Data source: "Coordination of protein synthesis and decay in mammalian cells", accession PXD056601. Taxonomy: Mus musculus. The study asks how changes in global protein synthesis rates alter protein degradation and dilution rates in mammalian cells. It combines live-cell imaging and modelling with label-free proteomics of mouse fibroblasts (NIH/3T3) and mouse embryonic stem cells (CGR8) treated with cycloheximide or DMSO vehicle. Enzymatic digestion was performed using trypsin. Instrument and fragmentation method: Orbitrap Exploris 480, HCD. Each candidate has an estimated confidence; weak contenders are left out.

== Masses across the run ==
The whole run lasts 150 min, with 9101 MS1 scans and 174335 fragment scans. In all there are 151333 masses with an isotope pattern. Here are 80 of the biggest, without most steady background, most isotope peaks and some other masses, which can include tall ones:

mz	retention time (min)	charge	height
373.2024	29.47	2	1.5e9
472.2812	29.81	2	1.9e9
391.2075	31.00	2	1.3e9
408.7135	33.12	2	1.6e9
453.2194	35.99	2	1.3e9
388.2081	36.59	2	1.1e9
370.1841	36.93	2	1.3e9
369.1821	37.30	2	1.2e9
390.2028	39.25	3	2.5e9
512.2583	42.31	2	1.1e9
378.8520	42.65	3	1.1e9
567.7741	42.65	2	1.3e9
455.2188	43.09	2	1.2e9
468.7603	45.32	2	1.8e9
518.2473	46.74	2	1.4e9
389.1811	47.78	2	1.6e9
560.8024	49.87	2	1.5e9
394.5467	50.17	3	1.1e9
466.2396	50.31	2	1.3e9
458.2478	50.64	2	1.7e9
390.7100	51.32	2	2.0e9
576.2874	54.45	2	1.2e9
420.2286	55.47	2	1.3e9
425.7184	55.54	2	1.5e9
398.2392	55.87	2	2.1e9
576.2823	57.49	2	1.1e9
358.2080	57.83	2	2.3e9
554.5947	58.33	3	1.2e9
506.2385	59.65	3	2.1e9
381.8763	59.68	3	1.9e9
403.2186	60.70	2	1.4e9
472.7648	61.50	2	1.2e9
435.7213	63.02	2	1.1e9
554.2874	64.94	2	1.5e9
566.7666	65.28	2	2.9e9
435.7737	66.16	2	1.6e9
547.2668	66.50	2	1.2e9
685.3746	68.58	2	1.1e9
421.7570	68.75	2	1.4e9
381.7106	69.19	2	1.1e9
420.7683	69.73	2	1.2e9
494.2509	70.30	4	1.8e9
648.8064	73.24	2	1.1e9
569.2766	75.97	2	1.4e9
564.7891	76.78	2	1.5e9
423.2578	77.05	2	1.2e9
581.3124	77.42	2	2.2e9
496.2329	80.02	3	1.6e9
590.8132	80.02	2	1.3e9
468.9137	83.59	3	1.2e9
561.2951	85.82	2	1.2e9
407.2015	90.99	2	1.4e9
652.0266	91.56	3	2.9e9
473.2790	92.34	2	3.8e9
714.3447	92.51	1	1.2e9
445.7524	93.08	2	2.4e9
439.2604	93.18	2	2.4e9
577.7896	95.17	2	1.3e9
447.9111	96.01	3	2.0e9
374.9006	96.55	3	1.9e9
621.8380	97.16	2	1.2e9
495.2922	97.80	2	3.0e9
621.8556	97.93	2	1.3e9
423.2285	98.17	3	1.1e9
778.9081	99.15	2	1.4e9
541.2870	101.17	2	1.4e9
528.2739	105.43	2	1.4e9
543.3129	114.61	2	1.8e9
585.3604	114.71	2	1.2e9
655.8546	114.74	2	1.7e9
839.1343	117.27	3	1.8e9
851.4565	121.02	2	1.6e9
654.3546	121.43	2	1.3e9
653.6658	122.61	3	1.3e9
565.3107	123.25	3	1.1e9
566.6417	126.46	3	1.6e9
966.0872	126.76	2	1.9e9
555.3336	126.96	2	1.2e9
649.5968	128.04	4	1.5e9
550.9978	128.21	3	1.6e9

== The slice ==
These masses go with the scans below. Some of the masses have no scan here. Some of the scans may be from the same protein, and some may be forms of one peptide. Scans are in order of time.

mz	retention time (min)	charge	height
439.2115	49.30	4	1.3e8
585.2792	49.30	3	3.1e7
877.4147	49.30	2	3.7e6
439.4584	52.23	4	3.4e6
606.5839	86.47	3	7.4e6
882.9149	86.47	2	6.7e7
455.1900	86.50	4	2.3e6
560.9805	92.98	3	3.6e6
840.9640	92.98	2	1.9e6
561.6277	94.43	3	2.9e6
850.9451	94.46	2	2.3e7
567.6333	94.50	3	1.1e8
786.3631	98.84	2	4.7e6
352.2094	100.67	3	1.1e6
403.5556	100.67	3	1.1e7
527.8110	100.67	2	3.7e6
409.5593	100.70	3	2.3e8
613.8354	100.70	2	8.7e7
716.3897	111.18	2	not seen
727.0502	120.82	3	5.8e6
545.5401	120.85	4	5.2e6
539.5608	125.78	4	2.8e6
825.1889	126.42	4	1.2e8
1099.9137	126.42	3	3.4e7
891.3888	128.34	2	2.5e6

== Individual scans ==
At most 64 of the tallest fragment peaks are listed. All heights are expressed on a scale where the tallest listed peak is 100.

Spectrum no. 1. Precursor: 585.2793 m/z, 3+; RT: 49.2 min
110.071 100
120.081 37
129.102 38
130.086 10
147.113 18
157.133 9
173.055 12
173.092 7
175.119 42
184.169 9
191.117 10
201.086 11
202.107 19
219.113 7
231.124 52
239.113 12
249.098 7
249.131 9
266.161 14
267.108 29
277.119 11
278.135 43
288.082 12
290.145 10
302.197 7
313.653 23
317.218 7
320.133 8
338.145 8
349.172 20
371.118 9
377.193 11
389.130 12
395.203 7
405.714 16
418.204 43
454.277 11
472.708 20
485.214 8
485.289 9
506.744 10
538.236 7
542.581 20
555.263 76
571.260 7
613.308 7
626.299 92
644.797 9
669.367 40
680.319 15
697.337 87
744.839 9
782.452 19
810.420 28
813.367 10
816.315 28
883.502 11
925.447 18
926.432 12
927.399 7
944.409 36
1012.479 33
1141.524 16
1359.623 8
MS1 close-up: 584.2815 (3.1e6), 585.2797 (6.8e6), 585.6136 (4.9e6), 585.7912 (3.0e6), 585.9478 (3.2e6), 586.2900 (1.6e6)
Peak identities: y1 175.119, y2 290.145, y3 418.204, y4 555.263, y4²⁺ 278.135, y5 626.299, y5²⁺ 313.653, y6 697.337, y6²⁺ 349.172, y7 810.420, y7²⁺ 405.714, y8 925.447, y9 1012.479, y9²⁺ 506.744, y10 1141.524, y10²⁺ 571.260, y11²⁺ 644.797, y12 1359.623, y12²⁺ 680.319, y13²⁺ 744.839, y14²⁺ 813.367, y14³⁺ 542.581, b2 266.161, b3 395.203, b5 613.308, b8 944.409, b8²⁺ 472.708, y4-NH3 538.236, b2-NH3 249.131, b3-H2O 377.193, int EA-CO 173.092, int AF-CO 191.117, int EA 201.086, int AF 219.113, int HE-CO 239.113, int HE-H2O 249.098, int HE 267.108, int FE 277.119, int HEA-H2O 320.133, int HEA 338.145, int HEAF 485.214, immonium H 110.071, immonium F 120.081
Possible peptides: {"KHEAFESDLAAHQDR": "99%"}
Probably mixed in: DGDTLSQHGIK (2+, m/z 585.79): y1 147.113, b2 173.055, b3 288.082, y3 317.218, b4 389.130, y4 454.277, y6 669.367, y7 782.452, y8 883.502

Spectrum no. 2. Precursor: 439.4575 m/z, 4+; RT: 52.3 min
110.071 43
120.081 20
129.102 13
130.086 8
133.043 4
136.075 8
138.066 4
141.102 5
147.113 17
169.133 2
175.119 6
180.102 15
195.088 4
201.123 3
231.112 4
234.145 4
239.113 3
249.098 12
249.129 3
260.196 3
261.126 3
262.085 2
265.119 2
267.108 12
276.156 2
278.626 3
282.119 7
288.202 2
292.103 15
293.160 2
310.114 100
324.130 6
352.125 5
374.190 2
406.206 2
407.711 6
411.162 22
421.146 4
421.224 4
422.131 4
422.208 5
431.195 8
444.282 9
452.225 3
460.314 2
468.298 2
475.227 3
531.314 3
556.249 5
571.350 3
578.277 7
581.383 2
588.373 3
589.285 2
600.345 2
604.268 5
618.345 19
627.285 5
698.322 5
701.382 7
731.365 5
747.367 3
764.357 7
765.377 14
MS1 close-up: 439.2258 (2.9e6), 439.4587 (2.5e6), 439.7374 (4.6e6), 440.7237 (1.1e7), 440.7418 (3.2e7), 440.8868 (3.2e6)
Compared with scan 1, this peptide measures about 0.98 Da heavier. Shared peaks include scan 1's y1. Moved by the same mass, divided by the ion's charge: that scan's y4 to 556.249, y4²⁺ to 278.626, y5 to 627.285, y6 to 698.322, y7²⁺ to 406.206.
Peak identities: y1 175.119, y4 556.249, y4²⁺ 278.626, y5 627.285, y6 698.322, y7²⁺ 406.206, immonium H 110.071, immonium F 120.081
Possible peptides: {"KHEAFESDLAAHQ(deam)DR": "70%"}

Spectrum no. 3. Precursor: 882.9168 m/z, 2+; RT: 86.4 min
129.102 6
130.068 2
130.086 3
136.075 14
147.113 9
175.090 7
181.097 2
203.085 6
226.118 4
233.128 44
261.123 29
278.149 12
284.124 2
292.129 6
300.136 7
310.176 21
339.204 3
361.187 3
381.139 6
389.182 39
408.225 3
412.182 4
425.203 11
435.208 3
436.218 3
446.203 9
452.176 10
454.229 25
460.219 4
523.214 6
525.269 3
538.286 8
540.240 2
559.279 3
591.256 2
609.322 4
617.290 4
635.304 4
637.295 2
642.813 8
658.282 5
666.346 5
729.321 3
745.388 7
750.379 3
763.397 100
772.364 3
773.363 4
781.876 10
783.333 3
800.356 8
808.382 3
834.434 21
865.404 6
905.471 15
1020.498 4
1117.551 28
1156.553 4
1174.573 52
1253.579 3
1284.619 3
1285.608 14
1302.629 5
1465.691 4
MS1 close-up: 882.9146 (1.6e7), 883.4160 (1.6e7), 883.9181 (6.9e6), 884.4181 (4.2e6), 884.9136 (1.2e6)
Peak identities: y1 147.113, y2 310.176, y3 425.203, y4 538.286, y5 609.322, y6 666.346, y7 763.397, y8 834.434, y9 905.471, y10 1020.498, y11 1117.551, y11²⁺ 559.279, y12 1174.573, y13 1302.629, y14 1465.691, y15²⁺ 781.876, b2 203.085, b3 300.136, b5 591.256, y1-H2O 129.102, y1-NH3 130.086, y7-H2O 745.388, y12-H2O 1156.553, y13-H2O 1284.619, y13-NH3 1285.608, y13-H2O²⁺ 642.813, y15-NH3²⁺ 773.363, y16-H2O²⁺ 808.382, a2 175.090, int APG 226.118, int PY-CO 233.128, int PY 261.123, int PDA 284.124, int YQ 292.129, int PGAL 339.204, int PYQ 389.182, int PYQG 446.203, int PGALD 454.229, int APYQ 460.219, int PGALDY 617.290, int PYQGPD 658.282, immonium Y 136.075
Possible peptides: {"MAPYQGPDAAPGALDYK": "99%"}

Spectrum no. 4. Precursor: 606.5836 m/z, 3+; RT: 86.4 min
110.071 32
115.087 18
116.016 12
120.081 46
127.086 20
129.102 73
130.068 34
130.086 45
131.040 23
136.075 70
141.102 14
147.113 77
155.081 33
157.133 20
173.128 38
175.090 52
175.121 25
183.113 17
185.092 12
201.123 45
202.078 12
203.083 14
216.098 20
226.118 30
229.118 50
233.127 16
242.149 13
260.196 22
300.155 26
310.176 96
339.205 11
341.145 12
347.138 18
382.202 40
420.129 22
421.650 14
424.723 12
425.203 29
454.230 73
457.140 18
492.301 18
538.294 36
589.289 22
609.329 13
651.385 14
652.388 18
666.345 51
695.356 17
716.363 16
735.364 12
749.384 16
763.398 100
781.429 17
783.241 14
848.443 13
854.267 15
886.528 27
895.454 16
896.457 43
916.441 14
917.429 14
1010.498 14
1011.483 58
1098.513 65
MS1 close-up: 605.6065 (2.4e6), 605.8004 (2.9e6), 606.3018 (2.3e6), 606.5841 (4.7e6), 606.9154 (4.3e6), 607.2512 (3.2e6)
Against scan 3, the neutral mass is about 52.91 Da heavier. The peaks in common include scan 3's b2, y1, y2, y3, y5, y6 and y7.
Peak identities: y1 147.113, y2 310.176, y3 425.203, y5 609.329, y6 666.345, y7 763.398, y7²⁺ 382.202, b2 203.083, y1-H2O 129.102, y1-NH3 130.086, a2 175.090, int APG 226.118, int GAL 242.149, int ALD 300.155, int PGAL 339.205, int PGALD 454.230, immonium Y 136.075
Possible peptides: {"MAPYQGPDAAPGALDYK with an iron(III) ion in place of three protons (+52.911 Da) (unlocalised)": "90%"}

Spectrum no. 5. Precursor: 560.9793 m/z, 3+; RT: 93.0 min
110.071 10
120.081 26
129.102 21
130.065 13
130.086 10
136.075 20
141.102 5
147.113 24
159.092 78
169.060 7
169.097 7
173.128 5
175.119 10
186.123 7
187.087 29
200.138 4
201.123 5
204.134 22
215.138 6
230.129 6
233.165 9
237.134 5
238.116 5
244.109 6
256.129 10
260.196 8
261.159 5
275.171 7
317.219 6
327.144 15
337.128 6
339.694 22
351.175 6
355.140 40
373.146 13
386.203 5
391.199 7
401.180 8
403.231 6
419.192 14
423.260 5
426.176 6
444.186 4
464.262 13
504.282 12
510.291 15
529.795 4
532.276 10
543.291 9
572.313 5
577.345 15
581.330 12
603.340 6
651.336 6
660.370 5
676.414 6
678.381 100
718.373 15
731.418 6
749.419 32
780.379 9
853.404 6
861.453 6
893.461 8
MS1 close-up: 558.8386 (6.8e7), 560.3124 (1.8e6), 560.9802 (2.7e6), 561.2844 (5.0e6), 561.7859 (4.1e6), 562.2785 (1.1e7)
Peak identities: y1 147.113, y2 204.134, y3 275.171, y4 403.231, y6 603.340, y7 718.373, b2 237.134, b3 351.175, b4 464.262, b5 577.345, b6 676.414, y1-H2O 129.102, y1-NH3 130.086, y2-H2O 186.123, y4-NH3 386.203, immonium H 110.071
Possible peptides: {"VHNLLVSSLDTVQAGK": "99%"}

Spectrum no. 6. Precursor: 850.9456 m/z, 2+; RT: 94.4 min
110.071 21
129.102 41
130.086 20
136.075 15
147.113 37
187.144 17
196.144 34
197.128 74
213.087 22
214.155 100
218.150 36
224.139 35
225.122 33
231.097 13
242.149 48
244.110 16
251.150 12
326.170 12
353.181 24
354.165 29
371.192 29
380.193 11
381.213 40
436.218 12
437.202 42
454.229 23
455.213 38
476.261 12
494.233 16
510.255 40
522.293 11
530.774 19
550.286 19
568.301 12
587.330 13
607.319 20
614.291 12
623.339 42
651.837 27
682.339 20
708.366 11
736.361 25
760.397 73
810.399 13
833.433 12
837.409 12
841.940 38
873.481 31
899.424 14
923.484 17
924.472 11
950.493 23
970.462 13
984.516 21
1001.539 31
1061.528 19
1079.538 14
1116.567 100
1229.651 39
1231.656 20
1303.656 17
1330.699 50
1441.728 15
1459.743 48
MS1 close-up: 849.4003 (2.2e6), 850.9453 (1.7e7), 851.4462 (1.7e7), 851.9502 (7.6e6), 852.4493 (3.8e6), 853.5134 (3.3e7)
Peak identities: y1 147.113, y2 218.150, y3 381.213, y4 510.255, y5 623.339, y6 760.397, y7 873.481, y8 1001.539, y9 1116.567, y10 1229.651, y11 1330.699, y12 1459.743, b2 242.149, b3 371.192, y1-H2O 129.102, y1-NH3 130.086, y8-NH3 984.516, y12-H2O 1441.728, b2-H2O 224.139, b2-NH3 225.122, b3-H2O 353.181, b3-NH3 354.165, b4-H2O 454.229, b4-NH3 455.213, b5-NH3 568.301, b6-H2O 682.339, b7-H2O 810.399, b8-H2O 923.484, b8-NH3 924.472, b9-NH3 1061.528, b9-H2O²⁺ 530.774, b11-NH3 1303.656, b11-H2O²⁺ 651.837, a2 214.155, precursor-H2O²⁺ 841.940, int ET-H2O 213.087, int ET 231.097, int LH 251.150, int HLE 380.193, int DQLH 494.233, immonium H 110.071, immonium Y 136.075
Possible peptides: {"QLETIDQLHLEYAK": "99%"}

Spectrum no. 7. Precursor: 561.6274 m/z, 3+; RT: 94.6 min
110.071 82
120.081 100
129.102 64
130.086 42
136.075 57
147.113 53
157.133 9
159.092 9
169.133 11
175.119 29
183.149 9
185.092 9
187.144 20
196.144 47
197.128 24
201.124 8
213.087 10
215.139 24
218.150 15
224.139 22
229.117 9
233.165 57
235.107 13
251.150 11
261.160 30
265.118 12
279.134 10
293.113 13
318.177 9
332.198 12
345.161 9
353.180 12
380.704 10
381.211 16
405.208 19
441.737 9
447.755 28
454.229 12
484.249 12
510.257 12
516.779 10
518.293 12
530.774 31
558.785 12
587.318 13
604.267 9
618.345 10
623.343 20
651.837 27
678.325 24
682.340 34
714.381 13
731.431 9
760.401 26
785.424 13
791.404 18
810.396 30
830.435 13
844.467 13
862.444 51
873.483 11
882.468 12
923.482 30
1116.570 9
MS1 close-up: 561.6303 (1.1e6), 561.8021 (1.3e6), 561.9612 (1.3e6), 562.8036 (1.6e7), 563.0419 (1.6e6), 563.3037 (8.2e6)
Peak identities: y1 147.113, y2 218.150, y3 381.211, y4 510.257, y5 623.343, y6 760.401, y6²⁺ 380.704, y7 873.483, y9 1116.570, y9²⁺ 558.785, b3 353.180, b4 454.229, b6 682.340, b7 810.396, b8 923.482, b9²⁺ 530.774, b10²⁺ 587.318, b11²⁺ 651.837, y1-H2O 129.102, y1-NH3 130.086, y2-NH3 201.124, b2-H2O 224.139, int E(-h2o)T-CO 185.092, int TI-CO 187.144, int TI-H2O 197.128, int E(-h2o)T 213.087, int TI 215.139, int ID 229.117, int YA 235.107, int LH 251.150, int EY-CO 265.118, int EY 293.113, immonium H 110.071, immonium Y 136.075
Possible peptides: {"QLE(-h2o)TIDQLHLEYAK": "45%", "QLET(-h2o)IDQLHLEYAK": "40%"}

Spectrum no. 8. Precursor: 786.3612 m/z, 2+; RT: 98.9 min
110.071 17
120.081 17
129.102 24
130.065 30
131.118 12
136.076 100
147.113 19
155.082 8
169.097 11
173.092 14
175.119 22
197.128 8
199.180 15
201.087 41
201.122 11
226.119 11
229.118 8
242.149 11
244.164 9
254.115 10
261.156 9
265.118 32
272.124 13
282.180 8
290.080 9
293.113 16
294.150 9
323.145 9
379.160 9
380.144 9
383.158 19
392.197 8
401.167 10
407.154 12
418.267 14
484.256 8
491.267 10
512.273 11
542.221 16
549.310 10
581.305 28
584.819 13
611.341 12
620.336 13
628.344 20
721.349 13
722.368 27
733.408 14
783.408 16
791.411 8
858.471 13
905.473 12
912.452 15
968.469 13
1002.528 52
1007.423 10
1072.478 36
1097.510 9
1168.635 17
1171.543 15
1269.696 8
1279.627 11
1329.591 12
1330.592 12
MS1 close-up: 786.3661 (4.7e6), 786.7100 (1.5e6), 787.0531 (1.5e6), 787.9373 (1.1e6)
Peak identities: y1 147.113, y4 418.267, y5 549.310, y6 620.336, y7 783.408, y8 912.452, y9 1072.478, y10 1171.543, b2 201.087, b3 272.124, b4 401.167, y1-H2O 129.102, y2-NH3 201.122, b3-H2O 254.115, b4-H2O 383.158, a2 173.092, immonium Y 136.076
Possible peptides: {"EAAEVC(cam)EYAMSLAK": "99%"}
Probably mixed in: YEGGYPALTEVMNK (2+, m/z 786.37): y2 261.156, b2 293.113, y3 392.197, b4 407.154, y4 491.267, y8 905.473, y9 1002.528

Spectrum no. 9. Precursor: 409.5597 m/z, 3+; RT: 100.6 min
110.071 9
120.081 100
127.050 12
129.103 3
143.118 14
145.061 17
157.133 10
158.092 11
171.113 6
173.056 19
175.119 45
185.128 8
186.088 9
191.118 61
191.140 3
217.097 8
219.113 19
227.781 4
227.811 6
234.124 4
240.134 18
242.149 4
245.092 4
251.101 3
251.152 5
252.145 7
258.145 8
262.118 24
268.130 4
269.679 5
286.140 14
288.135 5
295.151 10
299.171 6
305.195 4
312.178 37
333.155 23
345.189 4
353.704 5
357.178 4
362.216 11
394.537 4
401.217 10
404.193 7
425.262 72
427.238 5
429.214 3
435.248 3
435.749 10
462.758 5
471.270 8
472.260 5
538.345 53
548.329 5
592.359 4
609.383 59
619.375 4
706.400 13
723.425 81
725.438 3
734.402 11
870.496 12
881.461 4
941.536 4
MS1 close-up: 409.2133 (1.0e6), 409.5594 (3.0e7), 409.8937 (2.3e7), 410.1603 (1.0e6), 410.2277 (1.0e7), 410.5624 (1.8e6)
Peak identities: y1 175.119, y2 312.178, y3 425.262, y4 538.345, y4²⁺ 269.679, y5 609.383, y5²⁺ 305.195, y6 723.425, y6²⁺ 362.216, y7 870.496, y7²⁺ 435.749, y8 941.536, y8²⁺ 471.270, b2 173.056, b3 286.140, b4 357.178, y1-NH3 158.092, y2-NH3 295.151, y5-NH3 592.359, y6-NH3 706.400, y6-NH3²⁺ 353.704, y7-NH3²⁺ 427.238, y8-NH3²⁺ 462.758, b3-H2O 268.130, a2 145.061, a3 258.145, int GL-CO 143.118, int LA-CO 157.133, int GL 171.113, int LA 185.128, int NA 186.088, int AF-CO 191.118, int AF 219.113, int FN-CO 234.124, int GLA 242.149, int IH 251.152, int FN 262.118, int NAL 299.171, int AFN 333.155, int AFNA 404.193, immonium H 110.071, immonium F 120.081
Possible peptides: {"DGLAFNALIHR": "99%"}

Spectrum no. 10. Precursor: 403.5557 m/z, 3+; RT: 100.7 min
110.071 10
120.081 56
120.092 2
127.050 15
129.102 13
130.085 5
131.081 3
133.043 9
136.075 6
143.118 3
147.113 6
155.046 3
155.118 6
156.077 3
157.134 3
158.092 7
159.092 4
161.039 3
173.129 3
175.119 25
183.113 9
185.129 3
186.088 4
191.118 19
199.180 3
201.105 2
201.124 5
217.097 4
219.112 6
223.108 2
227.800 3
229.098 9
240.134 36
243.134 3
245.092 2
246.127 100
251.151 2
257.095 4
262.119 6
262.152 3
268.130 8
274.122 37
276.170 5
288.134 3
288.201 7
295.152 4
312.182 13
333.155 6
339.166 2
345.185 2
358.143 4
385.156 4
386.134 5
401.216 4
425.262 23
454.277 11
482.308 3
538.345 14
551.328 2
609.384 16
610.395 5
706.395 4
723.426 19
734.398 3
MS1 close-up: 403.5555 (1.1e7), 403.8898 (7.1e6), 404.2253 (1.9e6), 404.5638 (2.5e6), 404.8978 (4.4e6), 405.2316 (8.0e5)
Compared with scan 9, the neutral mass is about 18.01 Da lighter. Shared peaks include that scan's y1, y2, y3, y4, y5 and y6. Moved by the same mass: scan 9's b2 to 155.046, b3 to 268.130, b4 to 339.166.
Peak identities: y1 175.119, y2 312.182, y3 425.262, y4 538.345, y5 609.384, y6 723.426, b2 155.046, b3 268.130, b4 339.166, y1-NH3 158.092, y2-NH3 295.152, y6-NH3 706.395, a2 127.050, a3 240.134, int LA-CO 157.134, int LA 185.129, int NA 186.088, int AF-CO 191.118, int AF 219.112, int IH 251.151, int FN 262.119, int AFN 333.155, immonium H 110.071, immonium F 120.081
Possible peptides: {"D(-h2o)GLAFNALIHR": "85%"}

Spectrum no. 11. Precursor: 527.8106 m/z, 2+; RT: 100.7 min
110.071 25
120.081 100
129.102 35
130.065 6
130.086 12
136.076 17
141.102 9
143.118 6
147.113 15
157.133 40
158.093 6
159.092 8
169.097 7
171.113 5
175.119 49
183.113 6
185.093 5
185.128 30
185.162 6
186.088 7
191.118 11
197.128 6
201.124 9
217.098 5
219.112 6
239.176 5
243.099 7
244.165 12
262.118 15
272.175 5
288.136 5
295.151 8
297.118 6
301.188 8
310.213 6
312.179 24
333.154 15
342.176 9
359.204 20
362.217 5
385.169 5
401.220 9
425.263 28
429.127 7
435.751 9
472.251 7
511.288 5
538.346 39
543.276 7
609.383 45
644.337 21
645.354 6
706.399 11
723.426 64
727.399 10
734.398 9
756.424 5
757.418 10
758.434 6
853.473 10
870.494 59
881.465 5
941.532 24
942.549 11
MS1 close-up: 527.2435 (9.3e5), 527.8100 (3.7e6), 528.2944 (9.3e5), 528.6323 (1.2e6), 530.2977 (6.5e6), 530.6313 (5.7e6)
Relative to scan 9, the neutral mass is about 172.05 Da lighter. Shared peaks include that scan's y3, y4, y5, y6, y6²⁺, y7, y7²⁺ and y8. Moved by the same mass: that scan's b4 to 185.128 (b2 here).
Peak identities: y1 175.119, y2 312.179, y3 425.263, y4 538.346, y5 609.383, y6 723.426, y6²⁺ 362.217, y7 870.494, y7²⁺ 435.751, y8 941.532, b2 185.128, y1-NH3 158.093, y2-NH3 295.151, y6-NH3 706.399, y7-NH3 853.473, a2 157.133, int NA 186.088, int AF-CO 191.118, int AF 219.112, int FN 262.118, int AFN 333.154, immonium H 110.071, immonium F 120.081
Possible peptides: {"LAFNALIHR": "99%"}

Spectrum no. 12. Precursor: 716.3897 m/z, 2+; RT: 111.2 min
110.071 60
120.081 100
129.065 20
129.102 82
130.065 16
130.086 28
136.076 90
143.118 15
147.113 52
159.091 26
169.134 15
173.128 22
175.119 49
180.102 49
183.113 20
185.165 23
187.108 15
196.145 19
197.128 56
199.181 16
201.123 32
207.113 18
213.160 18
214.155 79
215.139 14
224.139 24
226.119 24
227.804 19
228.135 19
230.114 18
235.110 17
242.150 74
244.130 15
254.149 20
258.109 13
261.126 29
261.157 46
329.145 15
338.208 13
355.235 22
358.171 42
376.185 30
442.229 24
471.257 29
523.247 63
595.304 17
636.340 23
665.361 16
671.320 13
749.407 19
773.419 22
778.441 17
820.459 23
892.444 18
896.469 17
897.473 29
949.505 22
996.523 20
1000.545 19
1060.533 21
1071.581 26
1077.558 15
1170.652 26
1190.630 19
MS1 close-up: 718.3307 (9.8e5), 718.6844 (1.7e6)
Peak identities: y1 147.113, y2 261.157, y3 376.185, y4 523.247, y5 636.340, y6 749.407, y7 820.459, y8 949.505, y9 1077.558, y10 1190.630, b2 242.150, b3 355.235, y1-H2O 129.102, y1-NH3 130.086, y2-NH3 244.130, y3-H2O 358.171, y9-NH3 1060.533, b2-H2O 224.139, b3-NH3 338.208, b5-NH3 595.304, b6-H2O 665.361, b7-H2O 778.441, a2 214.155, int QE-CO 230.114, int QE 258.109, int QEA 329.145, int IQEA 442.229, immonium F 120.081
Possible peptides: {"QLIQEALIFDNK": "90%"}

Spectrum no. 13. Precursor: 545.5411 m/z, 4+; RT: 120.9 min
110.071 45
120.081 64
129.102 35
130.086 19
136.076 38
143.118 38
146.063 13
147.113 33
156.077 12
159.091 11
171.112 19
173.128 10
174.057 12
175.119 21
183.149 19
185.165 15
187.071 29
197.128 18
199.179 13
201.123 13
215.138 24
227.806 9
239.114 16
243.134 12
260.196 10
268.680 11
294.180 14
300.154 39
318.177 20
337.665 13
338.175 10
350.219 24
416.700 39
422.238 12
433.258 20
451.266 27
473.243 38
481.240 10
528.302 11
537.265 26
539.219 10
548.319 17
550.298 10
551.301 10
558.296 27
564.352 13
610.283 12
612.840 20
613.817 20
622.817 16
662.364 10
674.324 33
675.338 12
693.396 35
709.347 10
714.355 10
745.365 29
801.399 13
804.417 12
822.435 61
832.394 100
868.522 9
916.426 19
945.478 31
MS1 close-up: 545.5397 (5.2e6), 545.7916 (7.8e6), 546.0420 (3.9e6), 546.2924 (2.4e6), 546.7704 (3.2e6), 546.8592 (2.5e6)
Peak identities: y1 147.113, y2 294.180, y3 422.238, y4 537.265, y5 674.324, y5²⁺ 337.665, y6 745.365, y7 832.394, y7²⁺ 416.700, y8 945.478, y8²⁺ 473.243, y10²⁺ 558.296, y11²⁺ 622.817, b3 350.219, b4 451.266, b5 564.352, b6 693.396, b7 822.435, y1-H2O 129.102, y1-NH3 130.086, y11-H2O²⁺ 613.817, b4-H2O 433.258, b7-H2O 804.417, a2 185.165, int GL-CO 143.118, int GL 171.112, int IS-CO 173.128, int EG 187.071, int TI-H2O 197.128, int IS 201.123, int TI 215.138, int HT 239.114, int IE 243.134, int IEG 300.154, int HTIE 481.240, immonium H 110.071, immonium F 120.081
Possible peptides: {"IVHTIEEIEGLISAHDQFK": "99%"}

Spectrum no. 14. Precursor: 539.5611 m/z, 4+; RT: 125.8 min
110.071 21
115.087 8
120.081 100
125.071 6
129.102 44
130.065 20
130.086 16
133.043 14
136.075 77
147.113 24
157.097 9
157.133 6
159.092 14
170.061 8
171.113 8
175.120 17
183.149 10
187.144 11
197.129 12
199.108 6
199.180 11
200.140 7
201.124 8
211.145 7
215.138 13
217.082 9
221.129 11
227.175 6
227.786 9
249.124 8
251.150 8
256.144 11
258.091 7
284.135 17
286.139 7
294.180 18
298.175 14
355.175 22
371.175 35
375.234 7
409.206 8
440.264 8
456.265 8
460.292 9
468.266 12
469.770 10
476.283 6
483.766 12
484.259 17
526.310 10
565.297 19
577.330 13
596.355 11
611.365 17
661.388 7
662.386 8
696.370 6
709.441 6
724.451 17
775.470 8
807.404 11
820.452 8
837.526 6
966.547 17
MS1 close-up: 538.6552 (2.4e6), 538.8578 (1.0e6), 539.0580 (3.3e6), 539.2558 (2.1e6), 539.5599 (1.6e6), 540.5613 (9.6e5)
Peak identities: y1 175.120, y5 611.365, y6 724.451, y7 837.526, b2 251.150, b7 807.404, immonium H 110.071
Possible peptides: {"IHIAEDQLIGVELLSVLHR": "90%"}

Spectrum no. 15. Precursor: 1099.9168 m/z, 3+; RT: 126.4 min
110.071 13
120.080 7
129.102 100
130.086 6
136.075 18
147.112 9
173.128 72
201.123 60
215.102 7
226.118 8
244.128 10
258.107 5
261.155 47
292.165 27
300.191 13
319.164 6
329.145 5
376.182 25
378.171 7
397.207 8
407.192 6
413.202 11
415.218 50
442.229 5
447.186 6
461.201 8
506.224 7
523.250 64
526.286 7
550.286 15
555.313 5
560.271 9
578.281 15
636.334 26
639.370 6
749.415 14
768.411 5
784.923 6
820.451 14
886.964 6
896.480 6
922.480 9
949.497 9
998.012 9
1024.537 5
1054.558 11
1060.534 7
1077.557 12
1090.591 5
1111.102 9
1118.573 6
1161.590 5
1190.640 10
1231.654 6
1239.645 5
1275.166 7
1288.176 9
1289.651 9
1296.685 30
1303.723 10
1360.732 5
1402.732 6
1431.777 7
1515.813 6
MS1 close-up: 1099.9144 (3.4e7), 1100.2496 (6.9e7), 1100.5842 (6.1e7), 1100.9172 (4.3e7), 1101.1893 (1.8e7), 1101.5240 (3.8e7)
Compared with scan 12, this peptide measures about 1865.96 Da heavier. The peaks in common include that scan's y3, y4, y5, y6, y7, y8, y9 and y10.
Peak identities: y1 147.112, y2 261.155, y3 376.182, y4 523.250, y5 636.334, y6 749.415, y7 820.451, y8 949.497, y9 1077.557, y10 1190.640, y11 1303.723, y12 1431.777, y13²⁺ 784.923, y18²⁺ 1090.591, y22²⁺ 1296.685, y23²⁺ 1360.732, b2 201.123, b3 300.191, b4 415.218, b5 578.281, b10 1118.573, b11 1231.654, b17²⁺ 998.012, b18²⁺ 1054.558, b19²⁺ 1111.102, b21²⁺ 1239.645, b22²⁺ 1275.166, y1-H2O 129.102, y1-NH3 130.086, y2-NH3 244.128, y4-NH3 506.224, y9-NH3 1060.534, y22-NH3²⁺ 1288.176, b4-H2O 397.207, b5-H2O 560.271, a2 173.128, a5 550.286, int VD 215.102, int EQ 258.107, int YK 292.165, int QEA 329.145, int DYK 407.192, int PSLD 413.202, int IQEA 442.229, int PSLDL 526.286, int PSLDLL 639.370, immonium H 110.071, immonium F 120.080, immonium Y 136.075
Possible peptides: {"SIVDYKPSLDLLEQQHQLIQEALIFDNK": "99%"}

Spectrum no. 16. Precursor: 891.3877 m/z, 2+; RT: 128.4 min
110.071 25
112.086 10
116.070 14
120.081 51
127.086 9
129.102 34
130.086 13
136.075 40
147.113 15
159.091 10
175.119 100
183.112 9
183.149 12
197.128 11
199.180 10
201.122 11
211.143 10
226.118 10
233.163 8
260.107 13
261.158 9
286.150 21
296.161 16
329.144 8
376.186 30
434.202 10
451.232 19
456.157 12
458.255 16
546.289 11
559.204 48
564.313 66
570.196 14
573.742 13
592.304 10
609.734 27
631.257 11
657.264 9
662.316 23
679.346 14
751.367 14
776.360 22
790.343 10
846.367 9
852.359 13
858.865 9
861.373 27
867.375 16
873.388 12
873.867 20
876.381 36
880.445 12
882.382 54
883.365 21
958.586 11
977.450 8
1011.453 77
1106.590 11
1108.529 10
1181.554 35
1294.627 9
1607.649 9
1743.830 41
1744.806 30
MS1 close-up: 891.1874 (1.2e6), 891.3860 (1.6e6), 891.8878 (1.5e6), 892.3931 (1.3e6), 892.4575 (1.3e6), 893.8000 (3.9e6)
Peak identities: nothing assigned
Possible peptides: unidentified

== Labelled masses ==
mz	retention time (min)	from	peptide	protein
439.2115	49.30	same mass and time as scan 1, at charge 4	KHEAFESDLAAHQDR	Actn4 (or a close relative)
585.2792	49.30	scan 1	KHEAFESDLAAHQDR	Actn4 (or a close relative)
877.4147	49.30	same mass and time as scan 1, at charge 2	KHEAFESDLAAHQDR	Actn4 (or a close relative)
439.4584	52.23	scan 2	KHEAFESDLAAHQ(deam)DR (uncertain)	Actn4 (or a close relative), if the peptide is right
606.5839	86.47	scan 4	MAPYQGPDAAPGALDYK, carrying an iron(III) ion in place of three protons (+52.911 Da) at an undetermined site	Actn4
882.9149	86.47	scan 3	MAPYQGPDAAPGALDYK	Actn4
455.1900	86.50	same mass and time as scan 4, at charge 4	MAPYQGPDAAPGALDYK and an iron(III) ion in place of three protons (+52.911 Da), position not fixed by the fragments	Actn4
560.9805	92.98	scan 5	VHNLLVSSLDTVQAGK	Heatr5b
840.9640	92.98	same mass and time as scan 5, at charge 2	VHNLLVSSLDTVQAGK	Heatr5b
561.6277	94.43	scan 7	QLE(-h2o)TIDQLHLEYAK (site uncertain)	Actn4
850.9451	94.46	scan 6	QLETIDQLHLEYAK	Actn4
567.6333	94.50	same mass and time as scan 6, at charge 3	QLETIDQLHLEYAK	Actn4
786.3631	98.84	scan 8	EAAEVC(cam)EYAMSLAK	Heatr5b
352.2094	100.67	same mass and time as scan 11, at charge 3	LAFNALIHR	Actn4
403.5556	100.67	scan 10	D(-h2o)GLAFNALIHR	Actn4
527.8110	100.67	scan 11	LAFNALIHR	Actn4
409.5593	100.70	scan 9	DGLAFNALIHR	Actn4
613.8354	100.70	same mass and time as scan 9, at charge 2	DGLAFNALIHR	Actn4
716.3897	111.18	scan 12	QLIQEALIFDNK	Actn4 (or a close relative)
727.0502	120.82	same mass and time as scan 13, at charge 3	IVHTIEEIEGLISAHDQFK	Actn4
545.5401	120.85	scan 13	IVHTIEEIEGLISAHDQFK	Actn4
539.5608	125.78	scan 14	IHIAEDQLIGVELLSVLHR	Heatr5b
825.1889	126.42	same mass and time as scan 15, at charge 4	SIVDYKPSLDLLEQQHQLIQEALIFDNK	Actn4
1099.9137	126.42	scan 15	SIVDYKPSLDLLEQQHQLIQEALIFDNK	Actn4
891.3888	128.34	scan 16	unknown	-

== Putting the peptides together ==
- Scans 1, 3, 4, 6, 7, 9, 10, 11, 12, 13 and 15: 8 peptides of Alpha-actinin-4 (Actn4, P57780). These scans cover residues 195-205, 456-470, 523-536, 557-575, 697-724 and 884-900 of its 912 residues. 2 of the peptides could also come from a close relative. Scan 2 may belong here too.
- Scans 5, 8 and 14: 3 peptides of HEAT repeat-containing protein 5B (Heatr5b, Q8C547). These scans cover residues 1097-1110, 1388-1403 and 1629-1647 of its 2070 residues.